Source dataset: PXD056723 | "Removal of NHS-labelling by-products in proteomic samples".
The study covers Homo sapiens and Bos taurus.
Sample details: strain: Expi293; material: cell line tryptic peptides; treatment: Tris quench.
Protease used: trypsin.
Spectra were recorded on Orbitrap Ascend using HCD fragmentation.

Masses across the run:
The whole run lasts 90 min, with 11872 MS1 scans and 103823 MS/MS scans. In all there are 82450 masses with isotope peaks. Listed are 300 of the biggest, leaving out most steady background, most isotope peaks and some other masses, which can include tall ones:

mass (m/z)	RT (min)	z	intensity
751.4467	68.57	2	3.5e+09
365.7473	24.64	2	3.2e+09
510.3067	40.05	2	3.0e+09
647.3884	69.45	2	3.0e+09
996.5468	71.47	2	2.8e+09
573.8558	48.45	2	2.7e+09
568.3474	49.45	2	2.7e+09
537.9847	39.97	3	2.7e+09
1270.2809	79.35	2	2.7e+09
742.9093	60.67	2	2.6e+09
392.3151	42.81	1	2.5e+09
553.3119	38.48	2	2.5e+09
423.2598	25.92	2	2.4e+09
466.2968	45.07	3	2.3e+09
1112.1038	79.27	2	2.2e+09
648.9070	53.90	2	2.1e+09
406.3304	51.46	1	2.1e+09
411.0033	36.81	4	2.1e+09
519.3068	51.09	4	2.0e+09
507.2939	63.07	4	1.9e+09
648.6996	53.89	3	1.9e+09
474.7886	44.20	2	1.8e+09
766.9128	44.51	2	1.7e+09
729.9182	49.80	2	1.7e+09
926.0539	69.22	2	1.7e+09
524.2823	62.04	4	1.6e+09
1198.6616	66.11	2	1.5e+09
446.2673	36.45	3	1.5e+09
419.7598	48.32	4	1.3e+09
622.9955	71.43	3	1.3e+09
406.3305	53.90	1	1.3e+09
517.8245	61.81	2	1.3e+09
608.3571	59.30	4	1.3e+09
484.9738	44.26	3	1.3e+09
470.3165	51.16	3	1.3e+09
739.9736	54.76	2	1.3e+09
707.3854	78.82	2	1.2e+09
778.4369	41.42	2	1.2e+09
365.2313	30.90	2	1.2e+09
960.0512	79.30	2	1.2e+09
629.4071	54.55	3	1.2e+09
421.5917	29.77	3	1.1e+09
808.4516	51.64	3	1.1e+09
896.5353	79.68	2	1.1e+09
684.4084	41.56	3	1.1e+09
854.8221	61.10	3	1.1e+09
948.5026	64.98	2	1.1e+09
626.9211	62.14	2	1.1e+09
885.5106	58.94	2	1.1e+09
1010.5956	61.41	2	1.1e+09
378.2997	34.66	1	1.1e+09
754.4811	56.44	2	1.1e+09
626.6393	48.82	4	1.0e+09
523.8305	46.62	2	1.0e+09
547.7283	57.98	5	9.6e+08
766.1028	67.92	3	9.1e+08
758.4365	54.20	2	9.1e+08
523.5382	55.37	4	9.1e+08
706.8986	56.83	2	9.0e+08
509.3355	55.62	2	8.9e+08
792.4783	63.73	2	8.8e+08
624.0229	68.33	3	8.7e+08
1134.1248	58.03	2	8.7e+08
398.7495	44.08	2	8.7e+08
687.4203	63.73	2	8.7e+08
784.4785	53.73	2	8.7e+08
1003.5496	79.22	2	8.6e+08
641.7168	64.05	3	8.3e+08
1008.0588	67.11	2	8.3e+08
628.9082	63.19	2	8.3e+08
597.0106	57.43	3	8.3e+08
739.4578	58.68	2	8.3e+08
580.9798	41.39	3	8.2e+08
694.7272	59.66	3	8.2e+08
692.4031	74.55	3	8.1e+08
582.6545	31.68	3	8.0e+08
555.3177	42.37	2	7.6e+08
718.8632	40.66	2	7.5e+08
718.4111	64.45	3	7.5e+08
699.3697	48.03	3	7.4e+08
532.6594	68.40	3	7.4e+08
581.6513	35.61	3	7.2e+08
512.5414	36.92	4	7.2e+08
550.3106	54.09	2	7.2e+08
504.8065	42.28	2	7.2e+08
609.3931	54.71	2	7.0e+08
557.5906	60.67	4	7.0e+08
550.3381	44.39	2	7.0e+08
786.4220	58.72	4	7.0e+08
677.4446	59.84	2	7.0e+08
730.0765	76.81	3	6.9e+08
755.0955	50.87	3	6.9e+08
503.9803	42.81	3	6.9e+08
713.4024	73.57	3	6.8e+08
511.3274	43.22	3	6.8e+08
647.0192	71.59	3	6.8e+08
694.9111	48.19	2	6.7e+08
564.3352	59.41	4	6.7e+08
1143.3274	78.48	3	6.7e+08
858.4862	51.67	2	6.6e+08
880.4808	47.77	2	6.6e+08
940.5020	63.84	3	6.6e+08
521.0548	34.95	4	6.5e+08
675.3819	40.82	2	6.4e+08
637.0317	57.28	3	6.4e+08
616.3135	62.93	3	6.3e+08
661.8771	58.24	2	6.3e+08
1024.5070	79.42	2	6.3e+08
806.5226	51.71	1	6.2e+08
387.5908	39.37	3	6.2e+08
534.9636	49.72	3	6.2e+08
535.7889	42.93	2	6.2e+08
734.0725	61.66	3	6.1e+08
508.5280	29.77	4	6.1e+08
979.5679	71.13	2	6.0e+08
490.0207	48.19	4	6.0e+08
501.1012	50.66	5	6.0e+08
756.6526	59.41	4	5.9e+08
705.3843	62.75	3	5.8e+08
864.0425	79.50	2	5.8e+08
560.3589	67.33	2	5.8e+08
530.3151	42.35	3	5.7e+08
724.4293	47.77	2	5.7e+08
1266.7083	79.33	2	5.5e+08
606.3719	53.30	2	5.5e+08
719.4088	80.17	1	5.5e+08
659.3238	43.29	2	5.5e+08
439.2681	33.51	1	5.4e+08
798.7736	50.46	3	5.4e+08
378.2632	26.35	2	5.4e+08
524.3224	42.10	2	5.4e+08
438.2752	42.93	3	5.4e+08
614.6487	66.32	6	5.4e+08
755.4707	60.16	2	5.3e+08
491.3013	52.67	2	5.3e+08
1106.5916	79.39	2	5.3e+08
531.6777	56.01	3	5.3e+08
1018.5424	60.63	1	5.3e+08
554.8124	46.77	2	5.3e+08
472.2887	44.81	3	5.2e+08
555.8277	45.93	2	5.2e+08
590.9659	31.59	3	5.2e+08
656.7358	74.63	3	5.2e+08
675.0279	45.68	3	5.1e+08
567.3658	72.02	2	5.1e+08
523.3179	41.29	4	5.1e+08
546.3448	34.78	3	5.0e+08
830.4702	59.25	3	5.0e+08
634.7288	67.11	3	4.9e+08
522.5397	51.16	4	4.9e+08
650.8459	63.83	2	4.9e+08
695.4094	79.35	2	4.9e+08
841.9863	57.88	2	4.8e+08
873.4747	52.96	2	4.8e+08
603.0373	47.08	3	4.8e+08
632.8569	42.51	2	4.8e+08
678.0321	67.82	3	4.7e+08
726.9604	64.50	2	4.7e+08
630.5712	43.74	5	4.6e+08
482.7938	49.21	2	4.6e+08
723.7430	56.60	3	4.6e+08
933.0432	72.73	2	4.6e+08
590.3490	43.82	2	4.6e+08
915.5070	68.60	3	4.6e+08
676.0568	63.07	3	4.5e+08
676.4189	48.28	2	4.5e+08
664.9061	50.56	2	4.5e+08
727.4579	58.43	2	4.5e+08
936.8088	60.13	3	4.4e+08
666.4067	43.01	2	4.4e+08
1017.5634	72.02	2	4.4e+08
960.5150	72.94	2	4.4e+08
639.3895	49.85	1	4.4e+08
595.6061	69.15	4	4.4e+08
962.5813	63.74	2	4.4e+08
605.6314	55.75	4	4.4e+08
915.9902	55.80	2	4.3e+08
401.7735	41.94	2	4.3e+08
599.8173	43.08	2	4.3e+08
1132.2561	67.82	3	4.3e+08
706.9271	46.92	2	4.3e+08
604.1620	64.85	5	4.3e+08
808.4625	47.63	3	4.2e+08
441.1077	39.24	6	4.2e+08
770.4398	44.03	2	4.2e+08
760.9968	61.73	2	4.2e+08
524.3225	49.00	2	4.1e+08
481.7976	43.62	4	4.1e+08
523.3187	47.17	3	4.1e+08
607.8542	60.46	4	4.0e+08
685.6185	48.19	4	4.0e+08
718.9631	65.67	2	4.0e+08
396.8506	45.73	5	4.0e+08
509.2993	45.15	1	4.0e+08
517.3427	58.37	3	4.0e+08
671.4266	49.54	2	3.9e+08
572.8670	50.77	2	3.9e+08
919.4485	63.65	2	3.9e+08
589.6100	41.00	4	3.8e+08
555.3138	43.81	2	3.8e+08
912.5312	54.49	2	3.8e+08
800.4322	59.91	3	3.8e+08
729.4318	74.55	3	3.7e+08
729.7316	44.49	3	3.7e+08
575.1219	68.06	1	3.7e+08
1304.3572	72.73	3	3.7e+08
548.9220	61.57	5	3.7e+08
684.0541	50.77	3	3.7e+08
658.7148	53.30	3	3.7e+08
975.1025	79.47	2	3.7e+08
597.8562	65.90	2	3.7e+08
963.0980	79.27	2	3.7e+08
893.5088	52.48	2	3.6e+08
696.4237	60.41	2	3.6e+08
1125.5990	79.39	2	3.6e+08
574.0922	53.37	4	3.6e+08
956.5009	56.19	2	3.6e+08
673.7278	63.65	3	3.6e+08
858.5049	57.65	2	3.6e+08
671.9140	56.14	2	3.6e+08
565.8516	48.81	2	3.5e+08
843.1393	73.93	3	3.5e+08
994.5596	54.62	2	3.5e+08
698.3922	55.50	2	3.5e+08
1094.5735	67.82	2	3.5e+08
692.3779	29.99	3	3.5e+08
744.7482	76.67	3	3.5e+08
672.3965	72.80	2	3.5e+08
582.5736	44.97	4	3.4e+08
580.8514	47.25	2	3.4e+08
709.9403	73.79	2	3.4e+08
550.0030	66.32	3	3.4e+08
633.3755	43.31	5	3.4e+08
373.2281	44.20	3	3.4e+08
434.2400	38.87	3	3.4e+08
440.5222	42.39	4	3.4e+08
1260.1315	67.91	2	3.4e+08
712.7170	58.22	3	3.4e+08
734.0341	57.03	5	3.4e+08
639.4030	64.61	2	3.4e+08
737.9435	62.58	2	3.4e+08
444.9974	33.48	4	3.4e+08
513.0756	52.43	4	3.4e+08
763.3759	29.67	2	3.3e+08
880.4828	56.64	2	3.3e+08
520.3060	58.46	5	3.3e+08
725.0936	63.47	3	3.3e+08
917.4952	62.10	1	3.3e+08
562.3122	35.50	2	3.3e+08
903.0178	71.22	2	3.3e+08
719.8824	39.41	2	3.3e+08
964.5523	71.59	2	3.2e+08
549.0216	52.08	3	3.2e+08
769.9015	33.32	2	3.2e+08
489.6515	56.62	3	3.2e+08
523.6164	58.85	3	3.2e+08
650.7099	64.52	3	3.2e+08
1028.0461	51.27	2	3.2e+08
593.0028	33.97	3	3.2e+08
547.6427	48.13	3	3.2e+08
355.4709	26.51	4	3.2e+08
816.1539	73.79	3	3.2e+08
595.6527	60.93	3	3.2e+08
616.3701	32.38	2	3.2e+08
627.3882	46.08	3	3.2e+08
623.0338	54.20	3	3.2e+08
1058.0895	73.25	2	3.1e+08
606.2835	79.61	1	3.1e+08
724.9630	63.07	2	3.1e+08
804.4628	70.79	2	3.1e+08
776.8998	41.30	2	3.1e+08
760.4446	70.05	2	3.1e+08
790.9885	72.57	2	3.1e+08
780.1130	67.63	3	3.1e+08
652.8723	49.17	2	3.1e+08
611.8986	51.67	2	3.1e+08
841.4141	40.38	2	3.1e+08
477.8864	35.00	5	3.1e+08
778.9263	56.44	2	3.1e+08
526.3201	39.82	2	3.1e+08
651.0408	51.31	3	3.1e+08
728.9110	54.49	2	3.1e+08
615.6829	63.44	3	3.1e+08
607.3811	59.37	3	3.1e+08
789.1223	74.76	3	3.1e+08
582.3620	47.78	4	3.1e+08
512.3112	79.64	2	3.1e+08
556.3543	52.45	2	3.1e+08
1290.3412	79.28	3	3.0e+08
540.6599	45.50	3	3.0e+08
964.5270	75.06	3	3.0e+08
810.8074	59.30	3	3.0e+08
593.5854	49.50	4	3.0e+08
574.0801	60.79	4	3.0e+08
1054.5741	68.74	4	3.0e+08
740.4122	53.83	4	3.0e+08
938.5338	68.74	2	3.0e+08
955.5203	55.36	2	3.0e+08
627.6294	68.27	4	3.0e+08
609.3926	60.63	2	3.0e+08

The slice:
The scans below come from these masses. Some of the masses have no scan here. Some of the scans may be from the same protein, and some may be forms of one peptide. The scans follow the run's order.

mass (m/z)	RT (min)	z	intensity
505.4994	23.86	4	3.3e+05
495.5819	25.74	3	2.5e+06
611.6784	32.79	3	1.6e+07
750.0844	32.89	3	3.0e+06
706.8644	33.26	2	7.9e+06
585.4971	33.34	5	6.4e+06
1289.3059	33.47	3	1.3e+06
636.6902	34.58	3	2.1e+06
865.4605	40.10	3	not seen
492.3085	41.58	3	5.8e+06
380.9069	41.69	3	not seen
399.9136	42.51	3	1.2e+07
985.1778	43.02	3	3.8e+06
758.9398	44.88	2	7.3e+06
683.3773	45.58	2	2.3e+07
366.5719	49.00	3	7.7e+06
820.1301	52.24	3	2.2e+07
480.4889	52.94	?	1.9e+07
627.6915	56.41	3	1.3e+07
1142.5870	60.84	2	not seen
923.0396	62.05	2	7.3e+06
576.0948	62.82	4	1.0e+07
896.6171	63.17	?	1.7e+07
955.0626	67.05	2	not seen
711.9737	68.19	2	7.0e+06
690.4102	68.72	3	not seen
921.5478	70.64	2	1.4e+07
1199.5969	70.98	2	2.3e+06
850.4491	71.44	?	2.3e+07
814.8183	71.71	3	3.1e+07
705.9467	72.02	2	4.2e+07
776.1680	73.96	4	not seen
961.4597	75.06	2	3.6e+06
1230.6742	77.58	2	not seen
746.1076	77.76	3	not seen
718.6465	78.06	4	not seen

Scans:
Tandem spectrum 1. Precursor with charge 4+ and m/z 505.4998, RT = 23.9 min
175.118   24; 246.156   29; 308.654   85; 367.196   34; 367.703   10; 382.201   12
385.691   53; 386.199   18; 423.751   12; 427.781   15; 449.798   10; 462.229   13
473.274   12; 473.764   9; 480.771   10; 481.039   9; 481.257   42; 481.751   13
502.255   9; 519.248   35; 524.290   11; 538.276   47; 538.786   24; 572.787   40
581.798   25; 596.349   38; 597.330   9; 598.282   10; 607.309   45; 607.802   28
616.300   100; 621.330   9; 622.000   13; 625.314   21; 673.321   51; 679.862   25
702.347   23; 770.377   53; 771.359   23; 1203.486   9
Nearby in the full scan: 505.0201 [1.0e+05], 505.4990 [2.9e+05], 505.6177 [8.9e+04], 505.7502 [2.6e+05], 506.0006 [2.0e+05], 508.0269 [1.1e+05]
Fragment annotation: [(175.12, "y1"), (246.16, "y2"), (462.23, "y4"), (519.25, "y5"), (616.30, "y6"), (308.65, "y6^2"), (673.32, "y7"), (770.38, "y8"), (385.69, "y8^2"), (596.35, "b3"), (423.75, "b5^2"), (481.26, "b6^2"), (538.28, "b7^2"), (581.80, "b8^2"), (625.31, "b9^2"), (702.35, "b11^2"), (598.28, "y6-H2O"), (572.79, "b8-H2O^2")]
Interpretation: [TMTpro]-GPHHLDNSSPGPGSEAR [very strong, 99%]

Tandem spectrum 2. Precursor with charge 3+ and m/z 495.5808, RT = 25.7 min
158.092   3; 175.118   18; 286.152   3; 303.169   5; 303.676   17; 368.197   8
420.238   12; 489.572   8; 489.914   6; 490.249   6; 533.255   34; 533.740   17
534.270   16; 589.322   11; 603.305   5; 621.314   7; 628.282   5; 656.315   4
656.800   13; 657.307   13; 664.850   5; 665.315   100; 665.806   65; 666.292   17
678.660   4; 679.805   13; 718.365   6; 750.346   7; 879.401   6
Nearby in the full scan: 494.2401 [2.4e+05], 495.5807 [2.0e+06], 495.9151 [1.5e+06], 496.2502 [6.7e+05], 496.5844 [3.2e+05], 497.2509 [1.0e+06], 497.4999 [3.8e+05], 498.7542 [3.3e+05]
Fragment annotation: [(175.12, "y1"), (303.68, "y4^2"), (368.20, "y5^2"), (533.26, "y8^2"), (420.24, "b1"), (621.31, "b3"), (879.40, "b5"), (158.09, "y1-NH3"), (286.15, "y2-NH3"), (589.32, "y4-NH3"), (718.37, "y5-NH3"), (603.31, "b3-H2O")]
Interpretation: [TMTpro]-DNSEEFRQR [very strong, 99%]

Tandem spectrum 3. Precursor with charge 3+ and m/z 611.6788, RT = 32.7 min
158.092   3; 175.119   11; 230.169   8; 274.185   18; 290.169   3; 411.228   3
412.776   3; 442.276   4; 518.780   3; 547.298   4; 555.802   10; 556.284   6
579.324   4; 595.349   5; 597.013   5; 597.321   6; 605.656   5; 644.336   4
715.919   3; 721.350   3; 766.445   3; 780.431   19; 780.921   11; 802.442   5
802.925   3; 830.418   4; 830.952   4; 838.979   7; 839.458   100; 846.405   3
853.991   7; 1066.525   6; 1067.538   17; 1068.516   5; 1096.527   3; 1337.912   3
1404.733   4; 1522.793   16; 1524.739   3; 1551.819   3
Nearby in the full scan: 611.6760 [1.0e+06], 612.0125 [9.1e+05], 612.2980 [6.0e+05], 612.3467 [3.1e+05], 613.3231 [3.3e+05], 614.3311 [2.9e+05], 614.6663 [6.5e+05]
Fragment annotation: [(175.12, "y1"), (274.19, "y2"), (644.34, "y6"), (412.78, "b2^2"), (595.35, "b5^2"), (715.92, "b8^2"), (780.43, "b9^2"), (158.09, "y1-NH3")]
Interpretation: [TMTpro]-SK[TMTpro]YTTPSGEVR [very strong, 98%]

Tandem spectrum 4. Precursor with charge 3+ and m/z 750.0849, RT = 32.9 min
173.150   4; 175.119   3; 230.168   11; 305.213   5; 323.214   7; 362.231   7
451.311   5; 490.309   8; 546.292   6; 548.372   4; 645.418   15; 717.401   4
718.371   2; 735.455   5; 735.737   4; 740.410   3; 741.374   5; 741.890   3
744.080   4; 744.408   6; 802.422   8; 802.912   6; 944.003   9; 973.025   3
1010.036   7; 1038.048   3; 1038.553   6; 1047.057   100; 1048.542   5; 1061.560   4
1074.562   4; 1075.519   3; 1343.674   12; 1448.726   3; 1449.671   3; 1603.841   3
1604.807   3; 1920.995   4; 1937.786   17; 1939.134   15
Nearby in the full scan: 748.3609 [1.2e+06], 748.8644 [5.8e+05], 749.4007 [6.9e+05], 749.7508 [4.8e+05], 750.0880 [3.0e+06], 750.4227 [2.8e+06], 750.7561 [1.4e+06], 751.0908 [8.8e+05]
Fragment annotation: [(451.31, "y1"), (548.37, "y2"), (645.42, "y3"), (323.21, "y3^2"), (944.00, "y17^2"), (362.23, "b1"), (546.29, "b9^2"), (1603.84, "b15"), (802.42, "b15^2"), (1074.56, "b9-NH3"), (744.08, "prec-H2O^3"), (744.41, "prec-NH3^3"), (305.21, "whole tag")]
Interpretation: [TMTpro]-GPSGSASSRPGVSATPPK[TMTpro] [strong, 90%]

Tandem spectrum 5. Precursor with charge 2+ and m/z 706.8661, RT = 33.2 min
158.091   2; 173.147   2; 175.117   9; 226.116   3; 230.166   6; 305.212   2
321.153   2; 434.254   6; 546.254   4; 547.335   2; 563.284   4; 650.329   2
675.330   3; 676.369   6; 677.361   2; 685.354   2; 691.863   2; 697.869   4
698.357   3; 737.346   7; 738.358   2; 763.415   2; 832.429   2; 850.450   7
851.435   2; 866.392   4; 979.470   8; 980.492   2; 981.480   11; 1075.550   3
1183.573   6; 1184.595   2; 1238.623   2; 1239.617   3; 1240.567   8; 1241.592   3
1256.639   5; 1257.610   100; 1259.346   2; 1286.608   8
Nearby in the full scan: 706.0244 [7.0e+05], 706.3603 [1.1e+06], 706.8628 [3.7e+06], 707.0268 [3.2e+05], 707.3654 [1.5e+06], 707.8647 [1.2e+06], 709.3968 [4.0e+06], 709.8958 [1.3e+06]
Fragment annotation: [(175.12, "y1"), (563.28, "y4"), (650.33, "y5"), (737.35, "y6"), (866.39, "y7"), (979.47, "y8"), (434.25, "b1"), (547.34, "b2"), (676.37, "b3"), (763.42, "b4"), (850.45, "b5"), (1075.55, "b7"), (1238.62, "b8"), (158.09, "y1-NH3"), (321.15, "y2-NH3"), (546.25, "y4-NH3"), (832.43, "b5-H2O"), (697.87, "prec-H2O^2"), (698.36, "prec-NH3^2"), (305.21, "whole tag")]
Interpretation: [TMTpro]-EIESSPQYR [very strong, 99%]

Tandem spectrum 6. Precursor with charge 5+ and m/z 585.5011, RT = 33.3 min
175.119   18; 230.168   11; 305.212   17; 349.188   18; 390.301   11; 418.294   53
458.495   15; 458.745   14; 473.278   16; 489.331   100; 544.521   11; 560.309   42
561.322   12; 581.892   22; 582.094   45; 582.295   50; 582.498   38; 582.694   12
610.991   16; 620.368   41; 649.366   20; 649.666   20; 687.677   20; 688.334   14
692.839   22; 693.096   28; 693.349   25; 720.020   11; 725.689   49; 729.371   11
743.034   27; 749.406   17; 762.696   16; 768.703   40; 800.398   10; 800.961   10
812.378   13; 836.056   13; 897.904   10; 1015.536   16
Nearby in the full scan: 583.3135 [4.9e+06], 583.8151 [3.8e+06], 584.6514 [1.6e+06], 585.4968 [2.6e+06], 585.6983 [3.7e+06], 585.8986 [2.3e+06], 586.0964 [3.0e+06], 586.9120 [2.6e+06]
Fragment annotation: [(175.12, "y1"), (473.28, "y4"), (560.31, "y5"), (349.19, "y6^2"), (610.99, "y13^3"), (687.68, "y15^3"), (725.69, "y16^3"), (768.70, "y17^3"), (812.38, "y18^3"), (836.06, "y19^3"), (418.29, "b1"), (489.33, "b2"), (620.37, "b3"), (749.41, "b4"), (897.90, "b13^2"), (743.03, "b14^3"), (390.30, "a1"), (581.89, "prec-H2O^5"), (582.09, "prec-NH3^5"), (305.21, "whole tag"), (582.30, "prec-NH3^5 13C"), (582.50, "prec-NH3^5 13C2"), (582.69, "prec-NH3^5 13C3")]
Interpretation: [TMTpro]-IAMENDDGRTEEEK[TMTpro]HSAVQR [very strong, 99%]

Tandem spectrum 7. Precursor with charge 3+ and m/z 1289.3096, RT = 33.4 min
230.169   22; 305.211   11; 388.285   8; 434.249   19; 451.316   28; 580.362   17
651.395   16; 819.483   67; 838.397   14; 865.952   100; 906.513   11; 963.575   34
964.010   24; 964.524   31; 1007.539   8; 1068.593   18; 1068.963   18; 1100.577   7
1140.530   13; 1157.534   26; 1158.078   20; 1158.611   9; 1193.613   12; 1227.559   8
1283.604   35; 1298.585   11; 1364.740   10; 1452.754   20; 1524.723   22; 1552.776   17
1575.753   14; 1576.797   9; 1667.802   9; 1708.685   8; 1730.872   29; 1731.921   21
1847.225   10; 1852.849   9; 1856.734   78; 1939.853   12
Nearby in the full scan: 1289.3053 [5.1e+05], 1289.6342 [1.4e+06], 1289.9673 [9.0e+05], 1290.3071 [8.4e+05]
Fragment annotation: [(451.32, "y1"), (580.36, "y2"), (651.40, "y3"), (819.48, "y5"), (906.51, "y6"), (1193.61, "y9"), (1552.78, "y13"), (1667.80, "y14"), (1852.85, "y16"), (434.25, "b1"), (838.40, "b5"), (1140.53, "b8"), (1227.56, "b9"), (1298.59, "b10"), (1730.87, "b11"), (865.95, "b11^2"), (964.01, "b13^2"), (1007.54, "b14^2"), (305.21, "whole tag")]
Interpretation: [TMTpro]-ESSTESSQSAK[TMTpro]PVSGQDTSGNTEGSPAAEK[TMTpro] [very strong, 99%]

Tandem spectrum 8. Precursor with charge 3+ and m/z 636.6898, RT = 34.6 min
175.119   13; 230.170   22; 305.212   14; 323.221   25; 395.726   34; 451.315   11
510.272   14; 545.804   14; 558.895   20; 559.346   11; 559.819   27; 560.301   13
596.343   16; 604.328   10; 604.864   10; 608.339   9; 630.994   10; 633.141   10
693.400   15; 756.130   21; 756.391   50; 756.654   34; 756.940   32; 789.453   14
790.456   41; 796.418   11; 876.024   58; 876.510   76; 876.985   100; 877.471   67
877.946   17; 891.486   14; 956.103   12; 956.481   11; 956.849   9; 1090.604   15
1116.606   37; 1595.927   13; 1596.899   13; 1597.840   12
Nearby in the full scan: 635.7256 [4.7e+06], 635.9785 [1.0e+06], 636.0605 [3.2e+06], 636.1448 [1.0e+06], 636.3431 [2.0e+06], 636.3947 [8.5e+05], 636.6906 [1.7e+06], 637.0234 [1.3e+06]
Fragment annotation: [(175.12, "y1"), (596.34, "y6"), (693.40, "y7"), (790.46, "y8"), (395.73, "y8^2"), (510.27, "b7^2"), (559.82, "b8^2"), (608.34, "b9^2"), (305.21, "whole tag")]
Interpretation: [TMTpro]-RPSGETSVPPPPAVGR [weak, 55%] or another sequence or form [weak, 45%]

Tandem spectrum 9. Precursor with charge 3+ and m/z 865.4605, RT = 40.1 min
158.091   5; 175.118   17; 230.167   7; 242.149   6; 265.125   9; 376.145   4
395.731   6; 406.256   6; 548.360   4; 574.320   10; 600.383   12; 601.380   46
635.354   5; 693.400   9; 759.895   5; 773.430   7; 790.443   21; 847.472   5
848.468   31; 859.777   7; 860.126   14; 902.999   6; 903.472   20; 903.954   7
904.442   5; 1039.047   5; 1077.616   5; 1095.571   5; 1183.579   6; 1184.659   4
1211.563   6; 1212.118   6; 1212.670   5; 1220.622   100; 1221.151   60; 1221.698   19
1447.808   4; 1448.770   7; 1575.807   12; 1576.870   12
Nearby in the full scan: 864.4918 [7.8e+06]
Fragment annotation: [(175.12, "y1"), (790.44, "y8"), (395.73, "y8^2"), (1077.62, "y11"), (406.26, "b1"), (693.40, "b4"), (574.32, "b8^2"), (158.09, "y1-NH3"), (773.43, "y8-NH3"), (859.78, "prec-NH3^3")]
Interpretation: [TMTpro]-TLSSPSNRPSGETSVPPPPAVGR [strong, 90%]

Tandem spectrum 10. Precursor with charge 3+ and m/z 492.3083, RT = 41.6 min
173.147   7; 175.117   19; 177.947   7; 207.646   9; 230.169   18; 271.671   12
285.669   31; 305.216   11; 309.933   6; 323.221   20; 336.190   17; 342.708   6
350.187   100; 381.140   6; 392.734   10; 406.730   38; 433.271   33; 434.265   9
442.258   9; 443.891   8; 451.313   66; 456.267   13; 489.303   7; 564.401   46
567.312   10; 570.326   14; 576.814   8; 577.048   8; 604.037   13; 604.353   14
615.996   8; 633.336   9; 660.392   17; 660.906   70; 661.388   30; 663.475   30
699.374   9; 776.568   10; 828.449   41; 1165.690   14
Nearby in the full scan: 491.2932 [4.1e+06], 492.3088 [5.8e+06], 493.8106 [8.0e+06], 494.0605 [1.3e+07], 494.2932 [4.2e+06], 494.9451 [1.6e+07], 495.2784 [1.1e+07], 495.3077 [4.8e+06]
Fragment annotation: [(451.31, "y1"), (564.40, "y2"), (663.48, "y3"), (776.57, "y4"), (433.27, "b1"), (570.33, "b2"), (285.67, "b2^2"), (699.37, "b3"), (350.19, "b3^2"), (406.73, "b4^2"), (456.27, "b5^2")]
Interpretation: [TMTpro]-QHEIVLK[TMTpro] [very strong, 98%]

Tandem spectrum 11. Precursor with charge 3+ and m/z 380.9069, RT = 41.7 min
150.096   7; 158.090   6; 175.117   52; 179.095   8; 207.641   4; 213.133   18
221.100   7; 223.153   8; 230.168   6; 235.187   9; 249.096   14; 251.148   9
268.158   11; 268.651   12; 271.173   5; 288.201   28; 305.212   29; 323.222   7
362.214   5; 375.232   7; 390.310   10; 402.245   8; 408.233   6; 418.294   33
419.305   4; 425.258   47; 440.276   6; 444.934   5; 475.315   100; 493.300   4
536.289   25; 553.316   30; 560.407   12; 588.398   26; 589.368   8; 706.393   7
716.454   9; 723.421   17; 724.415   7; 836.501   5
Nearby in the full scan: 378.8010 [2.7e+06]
Fragment annotation: [(175.12, "y1"), (288.20, "y2"), (425.26, "y3"), (213.13, "y3^2"), (553.32, "y4"), (723.42, "y6"), (362.21, "y6^2"), (418.29, "b1"), (475.32, "b2"), (588.40, "b3"), (716.45, "b4"), (158.09, "y1-NH3"), (271.17, "y2-NH3"), (408.23, "y3-NH3"), (536.29, "y4-NH3"), (268.65, "y4-NH3^2"), (706.39, "y6-NH3"), (560.41, "a3"), (375.23, "prec-NH3^3"), (223.15, "int(HL-CO)"), (251.15, "int(HL)"), (305.21, "whole tag")]
Interpretation: [TMTpro]-LGLQHLR [very strong, 99%]

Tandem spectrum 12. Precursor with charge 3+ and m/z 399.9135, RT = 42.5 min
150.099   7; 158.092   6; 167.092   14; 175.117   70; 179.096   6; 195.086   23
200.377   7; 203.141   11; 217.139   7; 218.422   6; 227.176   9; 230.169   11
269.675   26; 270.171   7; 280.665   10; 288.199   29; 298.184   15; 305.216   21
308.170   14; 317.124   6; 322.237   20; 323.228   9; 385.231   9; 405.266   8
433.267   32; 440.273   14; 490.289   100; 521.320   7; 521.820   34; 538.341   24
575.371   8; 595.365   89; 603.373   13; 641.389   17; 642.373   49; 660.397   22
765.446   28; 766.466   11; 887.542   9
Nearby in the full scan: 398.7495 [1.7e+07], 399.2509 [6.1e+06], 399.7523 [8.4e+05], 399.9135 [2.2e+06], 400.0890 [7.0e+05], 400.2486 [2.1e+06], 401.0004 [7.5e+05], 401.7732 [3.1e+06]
Fragment annotation: [(175.12, "y1"), (288.20, "y2"), (538.34, "y4"), (269.68, "y4^2"), (595.37, "y5"), (298.18, "y5^2"), (433.27, "b1"), (490.29, "b2"), (603.37, "b3"), (660.40, "b4"), (158.09, "y1-NH3"), (521.32, "y4-NH3"), (642.37, "b4-H2O"), (405.27, "a1"), (575.37, "a3"), (167.09, "int(GH-CO)"), (195.09, "int(GH)"), (308.17, "int(IGH)")]
Interpretation: [TMTpro]-QGIGHLLR [very strong, 99%]

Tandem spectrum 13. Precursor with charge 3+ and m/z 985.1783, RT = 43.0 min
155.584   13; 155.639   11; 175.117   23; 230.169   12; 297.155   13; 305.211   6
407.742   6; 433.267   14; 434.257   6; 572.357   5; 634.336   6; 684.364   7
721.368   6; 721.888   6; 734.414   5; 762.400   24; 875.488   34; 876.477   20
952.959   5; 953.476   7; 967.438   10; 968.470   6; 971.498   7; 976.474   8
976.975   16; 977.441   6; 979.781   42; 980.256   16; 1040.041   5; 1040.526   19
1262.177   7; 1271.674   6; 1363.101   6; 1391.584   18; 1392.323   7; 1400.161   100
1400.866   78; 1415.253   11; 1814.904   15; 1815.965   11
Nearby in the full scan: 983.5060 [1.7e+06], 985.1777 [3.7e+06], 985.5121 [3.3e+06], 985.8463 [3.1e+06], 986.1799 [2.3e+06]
Fragment annotation: [(175.12, "y1"), (572.36, "y4"), (407.74, "y6^2"), (721.37, "y12^2"), (1040.04, "y18^2"), (433.27, "b1"), (634.34, "b3"), (762.40, "b4"), (875.49, "b5"), (684.36, "y5-NH3"), (305.21, "whole tag")]
Interpretation: [TMTpro]-QNSQLPAQVQNGPSQEELEIQRR [strong, 90%]

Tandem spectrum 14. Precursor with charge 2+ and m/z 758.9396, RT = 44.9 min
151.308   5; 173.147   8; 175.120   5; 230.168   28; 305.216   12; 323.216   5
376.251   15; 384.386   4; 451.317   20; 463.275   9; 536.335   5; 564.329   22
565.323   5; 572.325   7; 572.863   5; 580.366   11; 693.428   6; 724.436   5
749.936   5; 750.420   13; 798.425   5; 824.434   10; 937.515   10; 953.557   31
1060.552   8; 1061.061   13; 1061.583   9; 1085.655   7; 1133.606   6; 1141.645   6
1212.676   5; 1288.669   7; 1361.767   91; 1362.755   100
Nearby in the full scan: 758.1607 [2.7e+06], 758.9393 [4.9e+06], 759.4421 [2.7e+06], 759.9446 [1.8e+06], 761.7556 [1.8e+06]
Fragment annotation: [(451.32, "y1"), (580.37, "y2"), (953.56, "y5"), (1141.65, "y7"), (376.25, "b1"), (463.28, "b2"), (564.33, "b3"), (824.43, "b5"), (937.52, "b6"), (536.34, "a3"), (749.94, "prec-H2O^2"), (750.42, "prec-NH3^2")]
Interpretation: [TMTpro]-ASTPYIEK[TMTpro] [very strong, 99%]

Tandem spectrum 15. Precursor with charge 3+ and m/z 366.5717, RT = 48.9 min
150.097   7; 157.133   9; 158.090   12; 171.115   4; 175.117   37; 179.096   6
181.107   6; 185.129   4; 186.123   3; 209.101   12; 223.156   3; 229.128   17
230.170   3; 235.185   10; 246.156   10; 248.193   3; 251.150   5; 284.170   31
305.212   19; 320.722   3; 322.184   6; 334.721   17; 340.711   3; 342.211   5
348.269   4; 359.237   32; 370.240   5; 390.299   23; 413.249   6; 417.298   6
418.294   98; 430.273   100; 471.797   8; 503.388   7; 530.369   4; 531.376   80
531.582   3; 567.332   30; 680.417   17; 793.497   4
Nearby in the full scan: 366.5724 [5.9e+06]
Fragment annotation: [(175.12, "y1"), (246.16, "y2"), (359.24, "y3"), (430.27, "y4"), (567.33, "y5"), (284.17, "y5^2"), (680.42, "y6"), (340.71, "y6^2"), (418.29, "b1"), (531.38, "b2"), (334.72, "b3^2"), (370.24, "b4^2"), (158.09, "y1-NH3"), (229.13, "y2-NH3"), (342.21, "y3-NH3"), (413.25, "y4-NH3"), (390.30, "a1"), (503.39, "a2"), (157.13, "int(AL-CO)"), (181.11, "int(HA-CO)"), (185.13, "int(AL)"), (209.10, "int(HA)"), (223.16, "int(LH-CO)"), (251.15, "int(LH)"), (322.18, "int(LHA)"), (305.21, "whole tag")]
Interpretation: [TMTpro]-LLHALAR [strong, 90%] or [TMTpro]-ILHALAR [very weak, 5%] or [TMTpro]-LLHAIAR [very weak, 5%]
Leucine and isoleucine cannot be told apart here.

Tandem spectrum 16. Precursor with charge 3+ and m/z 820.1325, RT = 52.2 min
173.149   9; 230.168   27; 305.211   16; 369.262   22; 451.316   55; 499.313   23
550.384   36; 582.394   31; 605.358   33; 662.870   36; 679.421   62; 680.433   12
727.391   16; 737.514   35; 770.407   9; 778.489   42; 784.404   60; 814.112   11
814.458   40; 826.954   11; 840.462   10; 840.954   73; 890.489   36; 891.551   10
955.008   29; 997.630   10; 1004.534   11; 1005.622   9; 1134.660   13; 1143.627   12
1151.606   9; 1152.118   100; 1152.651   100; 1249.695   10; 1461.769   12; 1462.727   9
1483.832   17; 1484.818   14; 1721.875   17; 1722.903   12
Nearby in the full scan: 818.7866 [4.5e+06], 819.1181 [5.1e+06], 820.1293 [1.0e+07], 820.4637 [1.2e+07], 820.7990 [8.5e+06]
Fragment annotation: [(451.32, "y1"), (550.38, "y2"), (679.42, "y3"), (778.49, "y4"), (1005.62, "y6"), (1134.66, "y7"), (1249.70, "y8"), (1461.77, "y10"), (1721.88, "y12"), (737.51, "b1"), (369.26, "b1^2"), (997.63, "b3"), (499.31, "b3^2"), (605.36, "b5^2"), (662.87, "b6^2"), (727.39, "b7^2"), (784.40, "b8^2"), (840.95, "b9^2"), (890.49, "b10^2"), (955.01, "b11^2"), (1004.53, "b12^2"), (814.46, "prec-NH3^3"), (305.21, "whole tag")]
Interpretation: [TMTpro]-K[TMTpro]PYPDDENLVEVK[TMTpro] [very strong, 99%]

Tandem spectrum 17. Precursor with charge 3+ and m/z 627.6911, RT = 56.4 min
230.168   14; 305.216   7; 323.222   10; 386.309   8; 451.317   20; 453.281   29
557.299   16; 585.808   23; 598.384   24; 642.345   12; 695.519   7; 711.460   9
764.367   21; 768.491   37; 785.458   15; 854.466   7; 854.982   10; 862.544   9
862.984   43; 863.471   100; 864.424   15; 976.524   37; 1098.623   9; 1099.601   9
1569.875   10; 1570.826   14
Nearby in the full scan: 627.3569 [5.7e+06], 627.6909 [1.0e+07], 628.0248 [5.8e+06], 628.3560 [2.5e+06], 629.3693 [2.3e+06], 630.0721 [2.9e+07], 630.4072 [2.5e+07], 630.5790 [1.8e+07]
Fragment annotation: [(451.32, "y1"), (598.38, "y2"), (711.46, "y3"), (768.49, "y4"), (453.28, "y5^2"), (764.37, "b4"), (976.52, "b6"), (557.30, "b7^2"), (585.81, "b8^2"), (642.35, "b9^2")]
Interpretation: [TMTpro]-TNDEVIHGIFK[TMTpro] [very strong, 99%]

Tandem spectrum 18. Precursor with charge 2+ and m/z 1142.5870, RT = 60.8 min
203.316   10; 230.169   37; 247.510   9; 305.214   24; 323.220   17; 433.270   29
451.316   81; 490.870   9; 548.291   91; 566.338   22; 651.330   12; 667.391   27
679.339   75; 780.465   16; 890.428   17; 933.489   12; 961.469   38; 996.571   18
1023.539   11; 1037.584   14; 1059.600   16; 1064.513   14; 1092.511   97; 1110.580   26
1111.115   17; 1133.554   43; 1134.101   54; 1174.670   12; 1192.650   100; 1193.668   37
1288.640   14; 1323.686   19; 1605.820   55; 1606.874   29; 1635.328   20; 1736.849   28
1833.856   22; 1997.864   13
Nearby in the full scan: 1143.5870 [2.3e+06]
Fragment annotation: [(451.32, "y1"), (566.34, "y2"), (667.39, "y3"), (780.47, "y4"), (996.57, "y6"), (1192.65, "y8"), (1323.69, "y9"), (1605.82, "y12"), (1736.85, "y13"), (433.27, "b1"), (548.29, "b2"), (679.34, "b3"), (890.43, "b5"), (961.47, "b6"), (1092.51, "b7"), (1288.64, "b9"), (1833.86, "b14"), (1174.67, "y8-H2O"), (651.33, "a3"), (1064.51, "a7"), (1134.10, "prec-NH3^2"), (305.21, "whole tag")]
Interpretation: [TMTpro]-QDMPNAMPVSELTDK[TMTpro] [very strong, 99%]

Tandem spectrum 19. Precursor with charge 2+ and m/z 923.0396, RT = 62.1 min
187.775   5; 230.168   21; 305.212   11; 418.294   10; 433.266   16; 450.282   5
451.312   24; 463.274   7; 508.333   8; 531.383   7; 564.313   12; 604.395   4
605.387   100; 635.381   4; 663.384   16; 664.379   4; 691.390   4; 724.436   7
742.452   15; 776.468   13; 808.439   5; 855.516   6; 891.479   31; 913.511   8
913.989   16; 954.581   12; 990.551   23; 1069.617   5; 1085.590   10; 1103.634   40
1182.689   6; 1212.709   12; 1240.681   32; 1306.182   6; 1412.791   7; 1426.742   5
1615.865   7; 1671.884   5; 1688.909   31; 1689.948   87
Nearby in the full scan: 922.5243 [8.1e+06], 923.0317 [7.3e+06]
Fragment annotation: [(451.31, "y1"), (508.33, "y2"), (605.39, "y3"), (742.45, "y4"), (855.52, "y5"), (954.58, "y6"), (1069.62, "y7"), (1182.69, "y8"), (1412.79, "y10"), (433.27, "b1"), (564.31, "b2"), (663.38, "b3"), (776.47, "b4"), (891.48, "b5"), (990.55, "b6"), (1103.63, "b7"), (1240.68, "b8"), (724.44, "y4-H2O"), (635.38, "a3"), (305.21, "whole tag")]
Interpretation: [TMTpro]-QMVIDVLHPGK[TMTpro] [very strong, 99%]

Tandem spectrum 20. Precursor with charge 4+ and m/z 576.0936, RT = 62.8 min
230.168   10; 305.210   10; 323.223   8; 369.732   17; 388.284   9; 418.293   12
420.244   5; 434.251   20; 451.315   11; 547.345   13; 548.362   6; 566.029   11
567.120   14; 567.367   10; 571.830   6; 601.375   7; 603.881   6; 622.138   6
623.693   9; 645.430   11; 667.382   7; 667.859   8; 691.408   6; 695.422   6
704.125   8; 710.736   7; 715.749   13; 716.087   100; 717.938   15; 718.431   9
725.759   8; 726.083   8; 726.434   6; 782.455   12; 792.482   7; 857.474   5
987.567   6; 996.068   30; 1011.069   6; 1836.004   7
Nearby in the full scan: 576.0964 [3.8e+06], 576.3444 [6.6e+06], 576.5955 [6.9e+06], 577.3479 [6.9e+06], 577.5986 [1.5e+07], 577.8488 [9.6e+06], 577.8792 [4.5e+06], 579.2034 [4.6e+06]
Fragment annotation: [(451.32, "y1"), (369.73, "y3^2"), (434.25, "y4^2"), (418.29, "b1"), (547.35, "b4^2"), (603.88, "b5^2"), (717.94, "b7^2"), (782.46, "b8^2"), (571.83, "prec-NH3^4"), (305.21, "whole tag")]
Interpretation: [TMTpro]-LK[TMTpro]QDILDEMRK[TMTpro] [very strong, 99%]

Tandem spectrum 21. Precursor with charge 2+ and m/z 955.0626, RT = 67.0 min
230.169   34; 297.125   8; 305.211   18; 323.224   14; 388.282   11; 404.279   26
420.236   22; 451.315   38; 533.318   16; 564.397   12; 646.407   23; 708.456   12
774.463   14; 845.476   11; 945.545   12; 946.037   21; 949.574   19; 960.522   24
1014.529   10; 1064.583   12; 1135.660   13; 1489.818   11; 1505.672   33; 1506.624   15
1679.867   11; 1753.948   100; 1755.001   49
Fragment annotation: [(451.32, "y1"), (564.40, "y2"), (708.46, "y4"), (949.57, "y6"), (1135.66, "y8"), (420.24, "b1"), (533.32, "b2"), (646.41, "b3"), (774.46, "b4"), (960.52, "b6"), (946.04, "prec-H2O^2"), (305.21, "whole tag")]
Interpretation: [TMTpro]-DLLQADQLGSLK[TMTpro] [very strong, 99%]

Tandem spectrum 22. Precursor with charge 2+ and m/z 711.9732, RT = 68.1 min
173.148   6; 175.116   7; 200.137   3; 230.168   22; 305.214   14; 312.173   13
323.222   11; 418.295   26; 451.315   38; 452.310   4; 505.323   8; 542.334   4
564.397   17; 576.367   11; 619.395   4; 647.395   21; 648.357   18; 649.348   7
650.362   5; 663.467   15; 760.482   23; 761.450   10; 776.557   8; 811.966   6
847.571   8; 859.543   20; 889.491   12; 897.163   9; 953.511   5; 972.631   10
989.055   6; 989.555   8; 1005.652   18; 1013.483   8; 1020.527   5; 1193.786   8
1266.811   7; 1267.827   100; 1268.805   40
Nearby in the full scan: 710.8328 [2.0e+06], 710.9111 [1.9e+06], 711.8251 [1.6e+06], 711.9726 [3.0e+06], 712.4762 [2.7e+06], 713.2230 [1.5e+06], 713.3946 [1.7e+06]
Fragment annotation: [(451.32, "y1"), (564.40, "y2"), (663.47, "y3"), (776.56, "y4"), (1005.65, "y7"), (418.30, "b1"), (505.32, "b2"), (576.37, "b3"), (647.40, "b4"), (760.48, "b5"), (859.54, "b6"), (972.63, "b7"), (305.21, "whole tag")]
Interpretation: [TMTpro]-LSAAIVLK[TMTpro] [very strong, 99%]

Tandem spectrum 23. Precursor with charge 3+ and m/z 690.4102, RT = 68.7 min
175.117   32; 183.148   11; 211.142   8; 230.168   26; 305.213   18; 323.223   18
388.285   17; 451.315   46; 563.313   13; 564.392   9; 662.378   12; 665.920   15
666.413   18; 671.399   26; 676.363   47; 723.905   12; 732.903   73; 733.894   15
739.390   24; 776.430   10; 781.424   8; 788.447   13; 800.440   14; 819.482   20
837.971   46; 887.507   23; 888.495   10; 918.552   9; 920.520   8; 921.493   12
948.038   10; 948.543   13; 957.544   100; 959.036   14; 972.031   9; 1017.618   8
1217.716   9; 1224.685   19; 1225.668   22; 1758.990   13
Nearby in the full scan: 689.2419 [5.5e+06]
Fragment annotation: [(175.12, "y1"), (819.48, "y4"), (918.55, "y5"), (1017.62, "y6"), (665.92, "y9^2"), (739.39, "b4"), (948.04, "b12^2"), (788.45, "y11-NH3^2"), (921.49, "b6-H2O"), (305.21, "whole tag"), (948.54, "b12^2 13C")]
Interpretation: [TMTpro]-ATFDISLVVPK[TMTpro]DR [strong, 90%]

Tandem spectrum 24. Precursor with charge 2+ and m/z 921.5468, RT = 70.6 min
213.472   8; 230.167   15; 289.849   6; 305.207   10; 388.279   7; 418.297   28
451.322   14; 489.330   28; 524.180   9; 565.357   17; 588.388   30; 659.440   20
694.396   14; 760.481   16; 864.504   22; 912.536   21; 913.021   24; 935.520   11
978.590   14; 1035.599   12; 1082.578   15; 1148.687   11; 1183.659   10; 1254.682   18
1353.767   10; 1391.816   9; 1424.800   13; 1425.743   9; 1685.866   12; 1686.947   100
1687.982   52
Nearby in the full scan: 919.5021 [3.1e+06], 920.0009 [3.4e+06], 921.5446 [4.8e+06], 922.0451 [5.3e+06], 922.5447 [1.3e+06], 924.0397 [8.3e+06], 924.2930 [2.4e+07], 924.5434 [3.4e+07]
Fragment annotation: [(451.32, "y1"), (565.36, "y2"), (694.40, "y3"), (864.50, "y5"), (1183.66, "y8"), (1254.68, "y9"), (1353.77, "y10"), (1424.80, "y11"), (418.30, "b1"), (489.33, "b2"), (588.39, "b3"), (659.44, "b4"), (760.48, "b5"), (978.59, "b7"), (1035.60, "b8"), (1148.69, "b9"), (912.54, "prec-H2O^2"), (913.02, "prec-NH3^2")]
Interpretation: [TMTpro]-LAVATFAGIENK[TMTpro] [very strong, 99%]

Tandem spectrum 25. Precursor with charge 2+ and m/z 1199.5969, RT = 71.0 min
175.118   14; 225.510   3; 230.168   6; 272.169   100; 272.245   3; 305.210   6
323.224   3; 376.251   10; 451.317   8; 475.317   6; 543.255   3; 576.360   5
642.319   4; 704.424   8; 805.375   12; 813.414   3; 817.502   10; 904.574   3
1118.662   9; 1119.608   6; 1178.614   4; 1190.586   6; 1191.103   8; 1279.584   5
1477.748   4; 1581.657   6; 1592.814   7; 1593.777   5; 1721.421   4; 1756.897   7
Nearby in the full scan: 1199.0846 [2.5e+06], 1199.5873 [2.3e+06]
Fragment annotation: [(175.12, "y1"), (272.17, "y2"), (642.32, "y6"), (805.38, "y7"), (1279.58, "y11"), (376.25, "b1"), (475.32, "b2"), (576.36, "b3"), (704.42, "b4"), (817.50, "b5"), (1592.81, "b12"), (1190.59, "prec-NH3^2"), (305.21, "whole tag")]
Interpretation: [TMTpro]-AVTQISVDLMDDYPASDPR at M+1 [very strong, 99%]

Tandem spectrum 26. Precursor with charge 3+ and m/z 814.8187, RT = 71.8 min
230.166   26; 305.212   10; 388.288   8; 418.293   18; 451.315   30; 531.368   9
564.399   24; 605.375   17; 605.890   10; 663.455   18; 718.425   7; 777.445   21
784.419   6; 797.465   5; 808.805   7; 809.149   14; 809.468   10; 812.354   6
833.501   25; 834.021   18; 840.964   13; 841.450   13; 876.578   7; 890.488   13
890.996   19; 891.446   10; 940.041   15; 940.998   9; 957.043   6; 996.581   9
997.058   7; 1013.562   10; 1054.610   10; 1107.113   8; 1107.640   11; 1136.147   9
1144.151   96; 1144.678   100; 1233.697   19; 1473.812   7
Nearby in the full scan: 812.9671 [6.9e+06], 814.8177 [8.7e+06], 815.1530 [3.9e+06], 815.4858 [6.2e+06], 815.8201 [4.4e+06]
Fragment annotation: [(451.32, "y1"), (564.40, "y2"), (663.46, "y3"), (876.58, "y5"), (1233.70, "y8"), (833.50, "y9^2"), (418.29, "b1"), (531.37, "b2"), (777.45, "b4"), (605.38, "b5^2"), (718.43, "b7^2"), (840.96, "b9^2"), (890.49, "b10^2"), (940.04, "b11^2"), (996.58, "b12^2"), (808.81, "prec-H2O^3"), (809.15, "prec-NH3^3"), (305.21, "whole tag"), (891.00, "b10^2 13C")]
Interpretation: [TMTpro]-ILMDK[TMTpro]PEMNVVLK[TMTpro] [very strong, 99%]

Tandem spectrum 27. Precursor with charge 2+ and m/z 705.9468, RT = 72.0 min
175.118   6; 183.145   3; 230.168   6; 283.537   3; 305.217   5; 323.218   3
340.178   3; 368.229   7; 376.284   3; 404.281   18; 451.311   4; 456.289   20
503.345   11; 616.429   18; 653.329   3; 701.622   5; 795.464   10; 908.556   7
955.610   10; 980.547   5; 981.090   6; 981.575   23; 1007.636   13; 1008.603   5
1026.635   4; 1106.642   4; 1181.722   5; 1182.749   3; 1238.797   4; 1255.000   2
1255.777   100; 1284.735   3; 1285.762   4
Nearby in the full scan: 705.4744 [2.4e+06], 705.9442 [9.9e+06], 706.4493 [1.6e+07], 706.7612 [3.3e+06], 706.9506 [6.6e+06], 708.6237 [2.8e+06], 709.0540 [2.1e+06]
Fragment annotation: [(175.12, "y1"), (456.29, "y4"), (795.46, "y7"), (908.56, "y8"), (1007.64, "y9"), (404.28, "b1"), (503.35, "b2"), (616.43, "b3"), (955.61, "b6"), (1026.64, "b7"), (368.23, "y3-NH3"), (376.28, "a1")]
Interpretation: [TMTpro]-VVLPIEAPIR [very strong, 99%]

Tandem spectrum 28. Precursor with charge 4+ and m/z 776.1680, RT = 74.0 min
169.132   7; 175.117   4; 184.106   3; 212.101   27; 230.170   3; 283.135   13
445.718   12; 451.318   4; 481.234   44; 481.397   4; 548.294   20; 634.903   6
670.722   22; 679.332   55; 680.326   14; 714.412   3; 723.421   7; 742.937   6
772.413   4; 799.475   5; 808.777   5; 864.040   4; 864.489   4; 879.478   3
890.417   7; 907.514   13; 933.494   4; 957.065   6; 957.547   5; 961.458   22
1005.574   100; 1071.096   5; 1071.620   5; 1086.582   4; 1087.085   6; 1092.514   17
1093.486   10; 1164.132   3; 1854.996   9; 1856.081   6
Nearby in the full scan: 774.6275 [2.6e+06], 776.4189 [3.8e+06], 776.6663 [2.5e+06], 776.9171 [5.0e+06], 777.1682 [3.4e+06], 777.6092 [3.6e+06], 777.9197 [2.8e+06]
Against scan 18, the neutral mass is about 817.48 Da heavier. Shared peaks include that scan's b2, b3, b5, b6 and b7.
Fragment annotation: [(175.12, "y1"), (723.42, "y6"), (634.90, "y8^2"), (742.94, "y10^2"), (799.48, "y11^2"), (907.51, "y13^2"), (957.07, "y14^2"), (1005.57, "y15^2"), (670.72, "y15^3"), (1071.10, "y16^2"), (714.41, "y16^3"), (548.29, "b2"), (679.33, "b3"), (890.42, "b5"), (961.46, "b6"), (1092.51, "b7"), (184.11, "int(PN-CO)"), (212.10, "int(PN)"), (283.14, "int(PNA)")]
Interpretation: [TMTpro]-QDMPNAMPVSELTDK[TMTpro]LGLQHLR [very strong, 99%]

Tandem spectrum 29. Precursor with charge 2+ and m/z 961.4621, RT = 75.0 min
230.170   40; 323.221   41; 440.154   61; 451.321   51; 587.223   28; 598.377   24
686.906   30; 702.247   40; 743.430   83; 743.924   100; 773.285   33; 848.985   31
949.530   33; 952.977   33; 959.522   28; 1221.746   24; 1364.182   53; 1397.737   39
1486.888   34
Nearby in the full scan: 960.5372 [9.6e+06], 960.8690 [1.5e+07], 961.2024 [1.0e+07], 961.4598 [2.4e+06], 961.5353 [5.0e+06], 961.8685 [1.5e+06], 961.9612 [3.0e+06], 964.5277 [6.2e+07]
Fragment annotation: [(451.32, "y1"), (598.38, "y2"), (949.53, "y5"), (440.15, "b3"), (587.22, "b4"), (702.25, "b5"), (773.29, "b6"), (743.43, "y3-H2O")]
Interpretation: [Acetyl]-MEHFDASLSTYFK[TMTpro] [very strong, 99%]

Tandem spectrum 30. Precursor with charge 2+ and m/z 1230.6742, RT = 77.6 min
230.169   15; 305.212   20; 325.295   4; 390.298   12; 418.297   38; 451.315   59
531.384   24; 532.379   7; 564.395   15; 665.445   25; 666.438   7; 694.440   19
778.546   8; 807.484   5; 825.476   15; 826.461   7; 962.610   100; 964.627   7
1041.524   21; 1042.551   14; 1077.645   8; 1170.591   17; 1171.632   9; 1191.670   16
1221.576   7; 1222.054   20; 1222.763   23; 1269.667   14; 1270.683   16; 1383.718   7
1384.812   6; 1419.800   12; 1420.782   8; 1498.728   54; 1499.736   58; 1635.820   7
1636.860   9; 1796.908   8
Fragment annotation: [(451.32, "y1"), (564.40, "y2"), (665.45, "y3"), (778.55, "y4"), (962.61, "y6"), (1077.65, "y7"), (1191.67, "y8"), (1419.80, "y10"), (418.30, "b1"), (531.38, "b2"), (694.44, "b3"), (825.48, "b4"), (1170.59, "b7"), (1269.67, "b8"), (1383.72, "b9"), (1498.73, "b10"), (807.48, "b4-H2O"), (390.30, "a1"), (666.44, "a3"), (305.21, "whole tag"), (1499.74, "b10 13C")]
Interpretation: [TMTpro]-ILYMTDEVNDPSLTIK[TMTpro] [very strong, 99%]

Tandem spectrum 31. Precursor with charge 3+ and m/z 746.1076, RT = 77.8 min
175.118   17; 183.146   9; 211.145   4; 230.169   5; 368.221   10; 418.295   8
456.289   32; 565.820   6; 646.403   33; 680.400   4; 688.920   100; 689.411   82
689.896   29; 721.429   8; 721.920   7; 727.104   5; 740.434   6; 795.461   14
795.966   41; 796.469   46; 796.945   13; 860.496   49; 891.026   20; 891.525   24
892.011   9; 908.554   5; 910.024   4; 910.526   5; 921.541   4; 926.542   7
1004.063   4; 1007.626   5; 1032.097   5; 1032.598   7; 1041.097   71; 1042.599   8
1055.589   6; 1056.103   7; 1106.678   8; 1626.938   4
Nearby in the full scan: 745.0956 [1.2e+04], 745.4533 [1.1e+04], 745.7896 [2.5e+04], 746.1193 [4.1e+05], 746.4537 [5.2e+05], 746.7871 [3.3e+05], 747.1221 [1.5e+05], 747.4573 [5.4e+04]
Compared with scan 27, this peptide measures about 825.42 Da heavier. Shared peaks include that scan's y1, y4, y7, y8 and y9.
Fragment annotation: [(175.12, "y1"), (456.29, "y4"), (795.46, "y7"), (908.55, "y8"), (1007.63, "y9"), (1106.68, "y10"), (688.92, "y12^2"), (795.97, "y14^2"), (910.02, "y16^2"), (418.30, "b1"), (646.40, "b3"), (860.50, "b5"), (565.82, "b7^2"), (721.43, "b10^2"), (891.03, "b13^2"), (926.54, "b14^2"), (368.22, "y3-NH3"), (680.40, "y6-H2O"), (891.53, "y8-NH3"), (740.43, "prec-NH3^3"), (796.47, "y14^2 13C"), (910.53, "y16^2 13C")]
Interpretation: [TMTpro]-LLDVDNRVVLPIEAPIR [very strong, 99%]

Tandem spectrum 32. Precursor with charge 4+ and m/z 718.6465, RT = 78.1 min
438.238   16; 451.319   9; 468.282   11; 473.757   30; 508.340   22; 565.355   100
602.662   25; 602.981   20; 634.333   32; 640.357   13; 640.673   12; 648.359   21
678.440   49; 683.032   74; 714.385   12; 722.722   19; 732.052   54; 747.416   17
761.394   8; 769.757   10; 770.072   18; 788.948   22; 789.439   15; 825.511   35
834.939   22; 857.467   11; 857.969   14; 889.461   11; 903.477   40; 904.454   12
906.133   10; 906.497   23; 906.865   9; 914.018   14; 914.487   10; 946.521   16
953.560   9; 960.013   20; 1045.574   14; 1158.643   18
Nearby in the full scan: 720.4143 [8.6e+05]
Fragment annotation: [(451.32, "y1"), (508.34, "y2"), (565.36, "y3"), (678.44, "y4"), (825.51, "y5"), (953.56, "y6"), (788.95, "y11^2"), (857.47, "y12^2"), (914.02, "y13^2"), (634.33, "b3"), (747.42, "b4"), (946.52, "b6"), (1045.57, "b7"), (1158.64, "b8"), (648.36, "b9^2"), (834.94, "b12^2"), (903.48, "b13^2"), (602.66, "b13^3"), (960.01, "b14^2"), (640.36, "b14^3"), (683.03, "b15^3"), (732.05, "b16^3"), (769.76, "b17^3"), (714.39, "prec-NH3^4"), (857.97, "y12^2 13C")]
Interpretation: [TMTpro]-EAELQAVLHPEFHIQFLGGK[TMTpro] [very strong, 99%]

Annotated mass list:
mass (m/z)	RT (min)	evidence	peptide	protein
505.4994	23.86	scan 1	[TMTpro]-GPHHLDNSSPGPGSEAR	ATXN2L
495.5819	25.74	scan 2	[TMTpro]-DNSEEFRQR	ATXN2L
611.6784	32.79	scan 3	[TMTpro]-SK[TMTpro]YTTPSGEVR	NPEPPS (or a close relative)
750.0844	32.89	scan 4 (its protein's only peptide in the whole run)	[TMTpro]-GPSGSASSRPGVSATPPK[TMTpro]	MAP1S (rests on one peptide)
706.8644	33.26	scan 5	[TMTpro]-EIESSPQYR	ATXN2L
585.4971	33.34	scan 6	[TMTpro]-IAMENDDGRTEEEK[TMTpro]HSAVQR	ATXN2L
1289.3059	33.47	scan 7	[TMTpro]-ESSTESSQSAK[TMTpro]PVSGQDTSGNTEGSPAAEK[TMTpro]	CLCC1
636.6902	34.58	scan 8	[TMTpro]-RPSGETSVPPPPAVGR (uncertain)	ATXN2L, if the peptide is right
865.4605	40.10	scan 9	[TMTpro]-TLSSPSNRPSGETSVPPPPAVGR	ATXN2L
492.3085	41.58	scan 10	[TMTpro]-QHEIVLK[TMTpro]	NUP133
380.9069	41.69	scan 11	[TMTpro]-LGLQHLR	ARF5
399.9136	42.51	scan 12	[TMTpro]-QGIGHLLR	SPART
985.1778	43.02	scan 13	[TMTpro]-QNSQLPAQVQNGPSQEELEIQRR	ENAH
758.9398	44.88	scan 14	[TMTpro]-ASTPYIEK[TMTpro]	TBRG4
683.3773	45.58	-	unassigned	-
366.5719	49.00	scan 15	[TMTpro]-LLHALAR	TNPO3 (or a close relative)
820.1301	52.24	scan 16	[TMTpro]-K[TMTpro]PYPDDENLVEVK[TMTpro]	NPEPPS (or a close relative)
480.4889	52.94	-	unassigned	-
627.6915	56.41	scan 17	[TMTpro]-TNDEVIHGIFK[TMTpro]	TNPO3
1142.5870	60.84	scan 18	[TMTpro]-QDMPNAMPVSELTDK[TMTpro]	ARF5
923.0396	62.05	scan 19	[TMTpro]-QMVIDVLHPGK[TMTpro]	RPS24
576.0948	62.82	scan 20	[TMTpro]-LK[TMTpro]QDILDEMRK[TMTpro]	ENAH
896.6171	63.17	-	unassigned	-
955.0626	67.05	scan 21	[TMTpro]-DLLQADQLGSLK[TMTpro]	NUP133
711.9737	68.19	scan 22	[TMTpro]-LSAAIVLK[TMTpro]	NUP133
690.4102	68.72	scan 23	[TMTpro]-ATFDISLVVPK[TMTpro]DR	NPEPPS (or a close relative)
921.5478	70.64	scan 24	[TMTpro]-LAVATFAGIENK[TMTpro]	SLC25A13
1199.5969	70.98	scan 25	[TMTpro]-AVTQISVDLMDDYPASDPR at M+1	NUP133
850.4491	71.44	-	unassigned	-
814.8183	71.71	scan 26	[TMTpro]-ILMDK[TMTpro]PEMNVVLK[TMTpro]	NPEPPS
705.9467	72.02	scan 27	[TMTpro]-VVLPIEAPIR	MT-CO2
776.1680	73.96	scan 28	[TMTpro]-QDMPNAMPVSELTDK[TMTpro]LGLQHLR	ARF5
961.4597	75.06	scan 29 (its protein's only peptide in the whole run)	[Acetyl]-MEHFDASLSTYFK[TMTpro]	ELOVL5 (rests on one peptide)
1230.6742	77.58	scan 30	[TMTpro]-ILYMTDEVNDPSLTIK[TMTpro]	MT-CO2
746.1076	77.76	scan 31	[TMTpro]-LLDVDNRVVLPIEAPIR	MT-CO2
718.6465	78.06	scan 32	[TMTpro]-EAELQAVLHPEFHIQFLGGK[TMTpro]	TBRG4

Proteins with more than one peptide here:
- Scans 1, 2, 5, 6 and 9: 5 peptides of Ataxin-2-like protein (ATXN2L, Q8WWM7). These scans cover residues 284-292, 302-310, 313-332, 383-399 and 421-443 of its 1075 residues. Scan 8 may belong here too.
- Scans 3, 16, 23 and 26: 4 peptides of Puromycin-sensitive aminopeptidase (NPEPPS, P55786). These scans cover residues 162-172, 198-210, 222-234 and 559-571 of its 919 residues. 3 of the peptides could also come from a close relative.
- Scans 10, 21, 22 and 25: 4 peptides of Nuclear pore complex protein Nup133 (NUP133, Q8WUM0). These scans cover residues 560-578, 647-654, 781-787 and 1124-1135 of its 1156 residues.
- Scans 11, 18 and 28: 3 peptides of ADP-ribosylation factor 5 (ARF5, P84085). These scans cover residues 128-149 of its 180 residues.
- Scans 13 and 20: 2 peptides of Protein enabled homolog (ENAH, Q8N8S7). These scans cover residues 123-145 and 558-568 of its 591 residues.
- Scans 14 and 32: 2 peptides of FAST kinase domain-containing protein 4 (TBRG4, Q969Z0). These scans cover residues 63-70 and 424-443 of its 631 residues.
- Scans 15 and 17: 2 peptides of Transportin-3 (TNPO3, Q9Y5L0). These scans cover residues 356-366 and 372-378 of its 923 residues. 1 of the peptides could also come from a close relative.
- Scans 27, 30 and 31: 3 peptides of Cytochrome c oxidase subunit 2 (MT-CO2, P00403). These scans cover residues 83-98 and 135-151 of its 227 residues.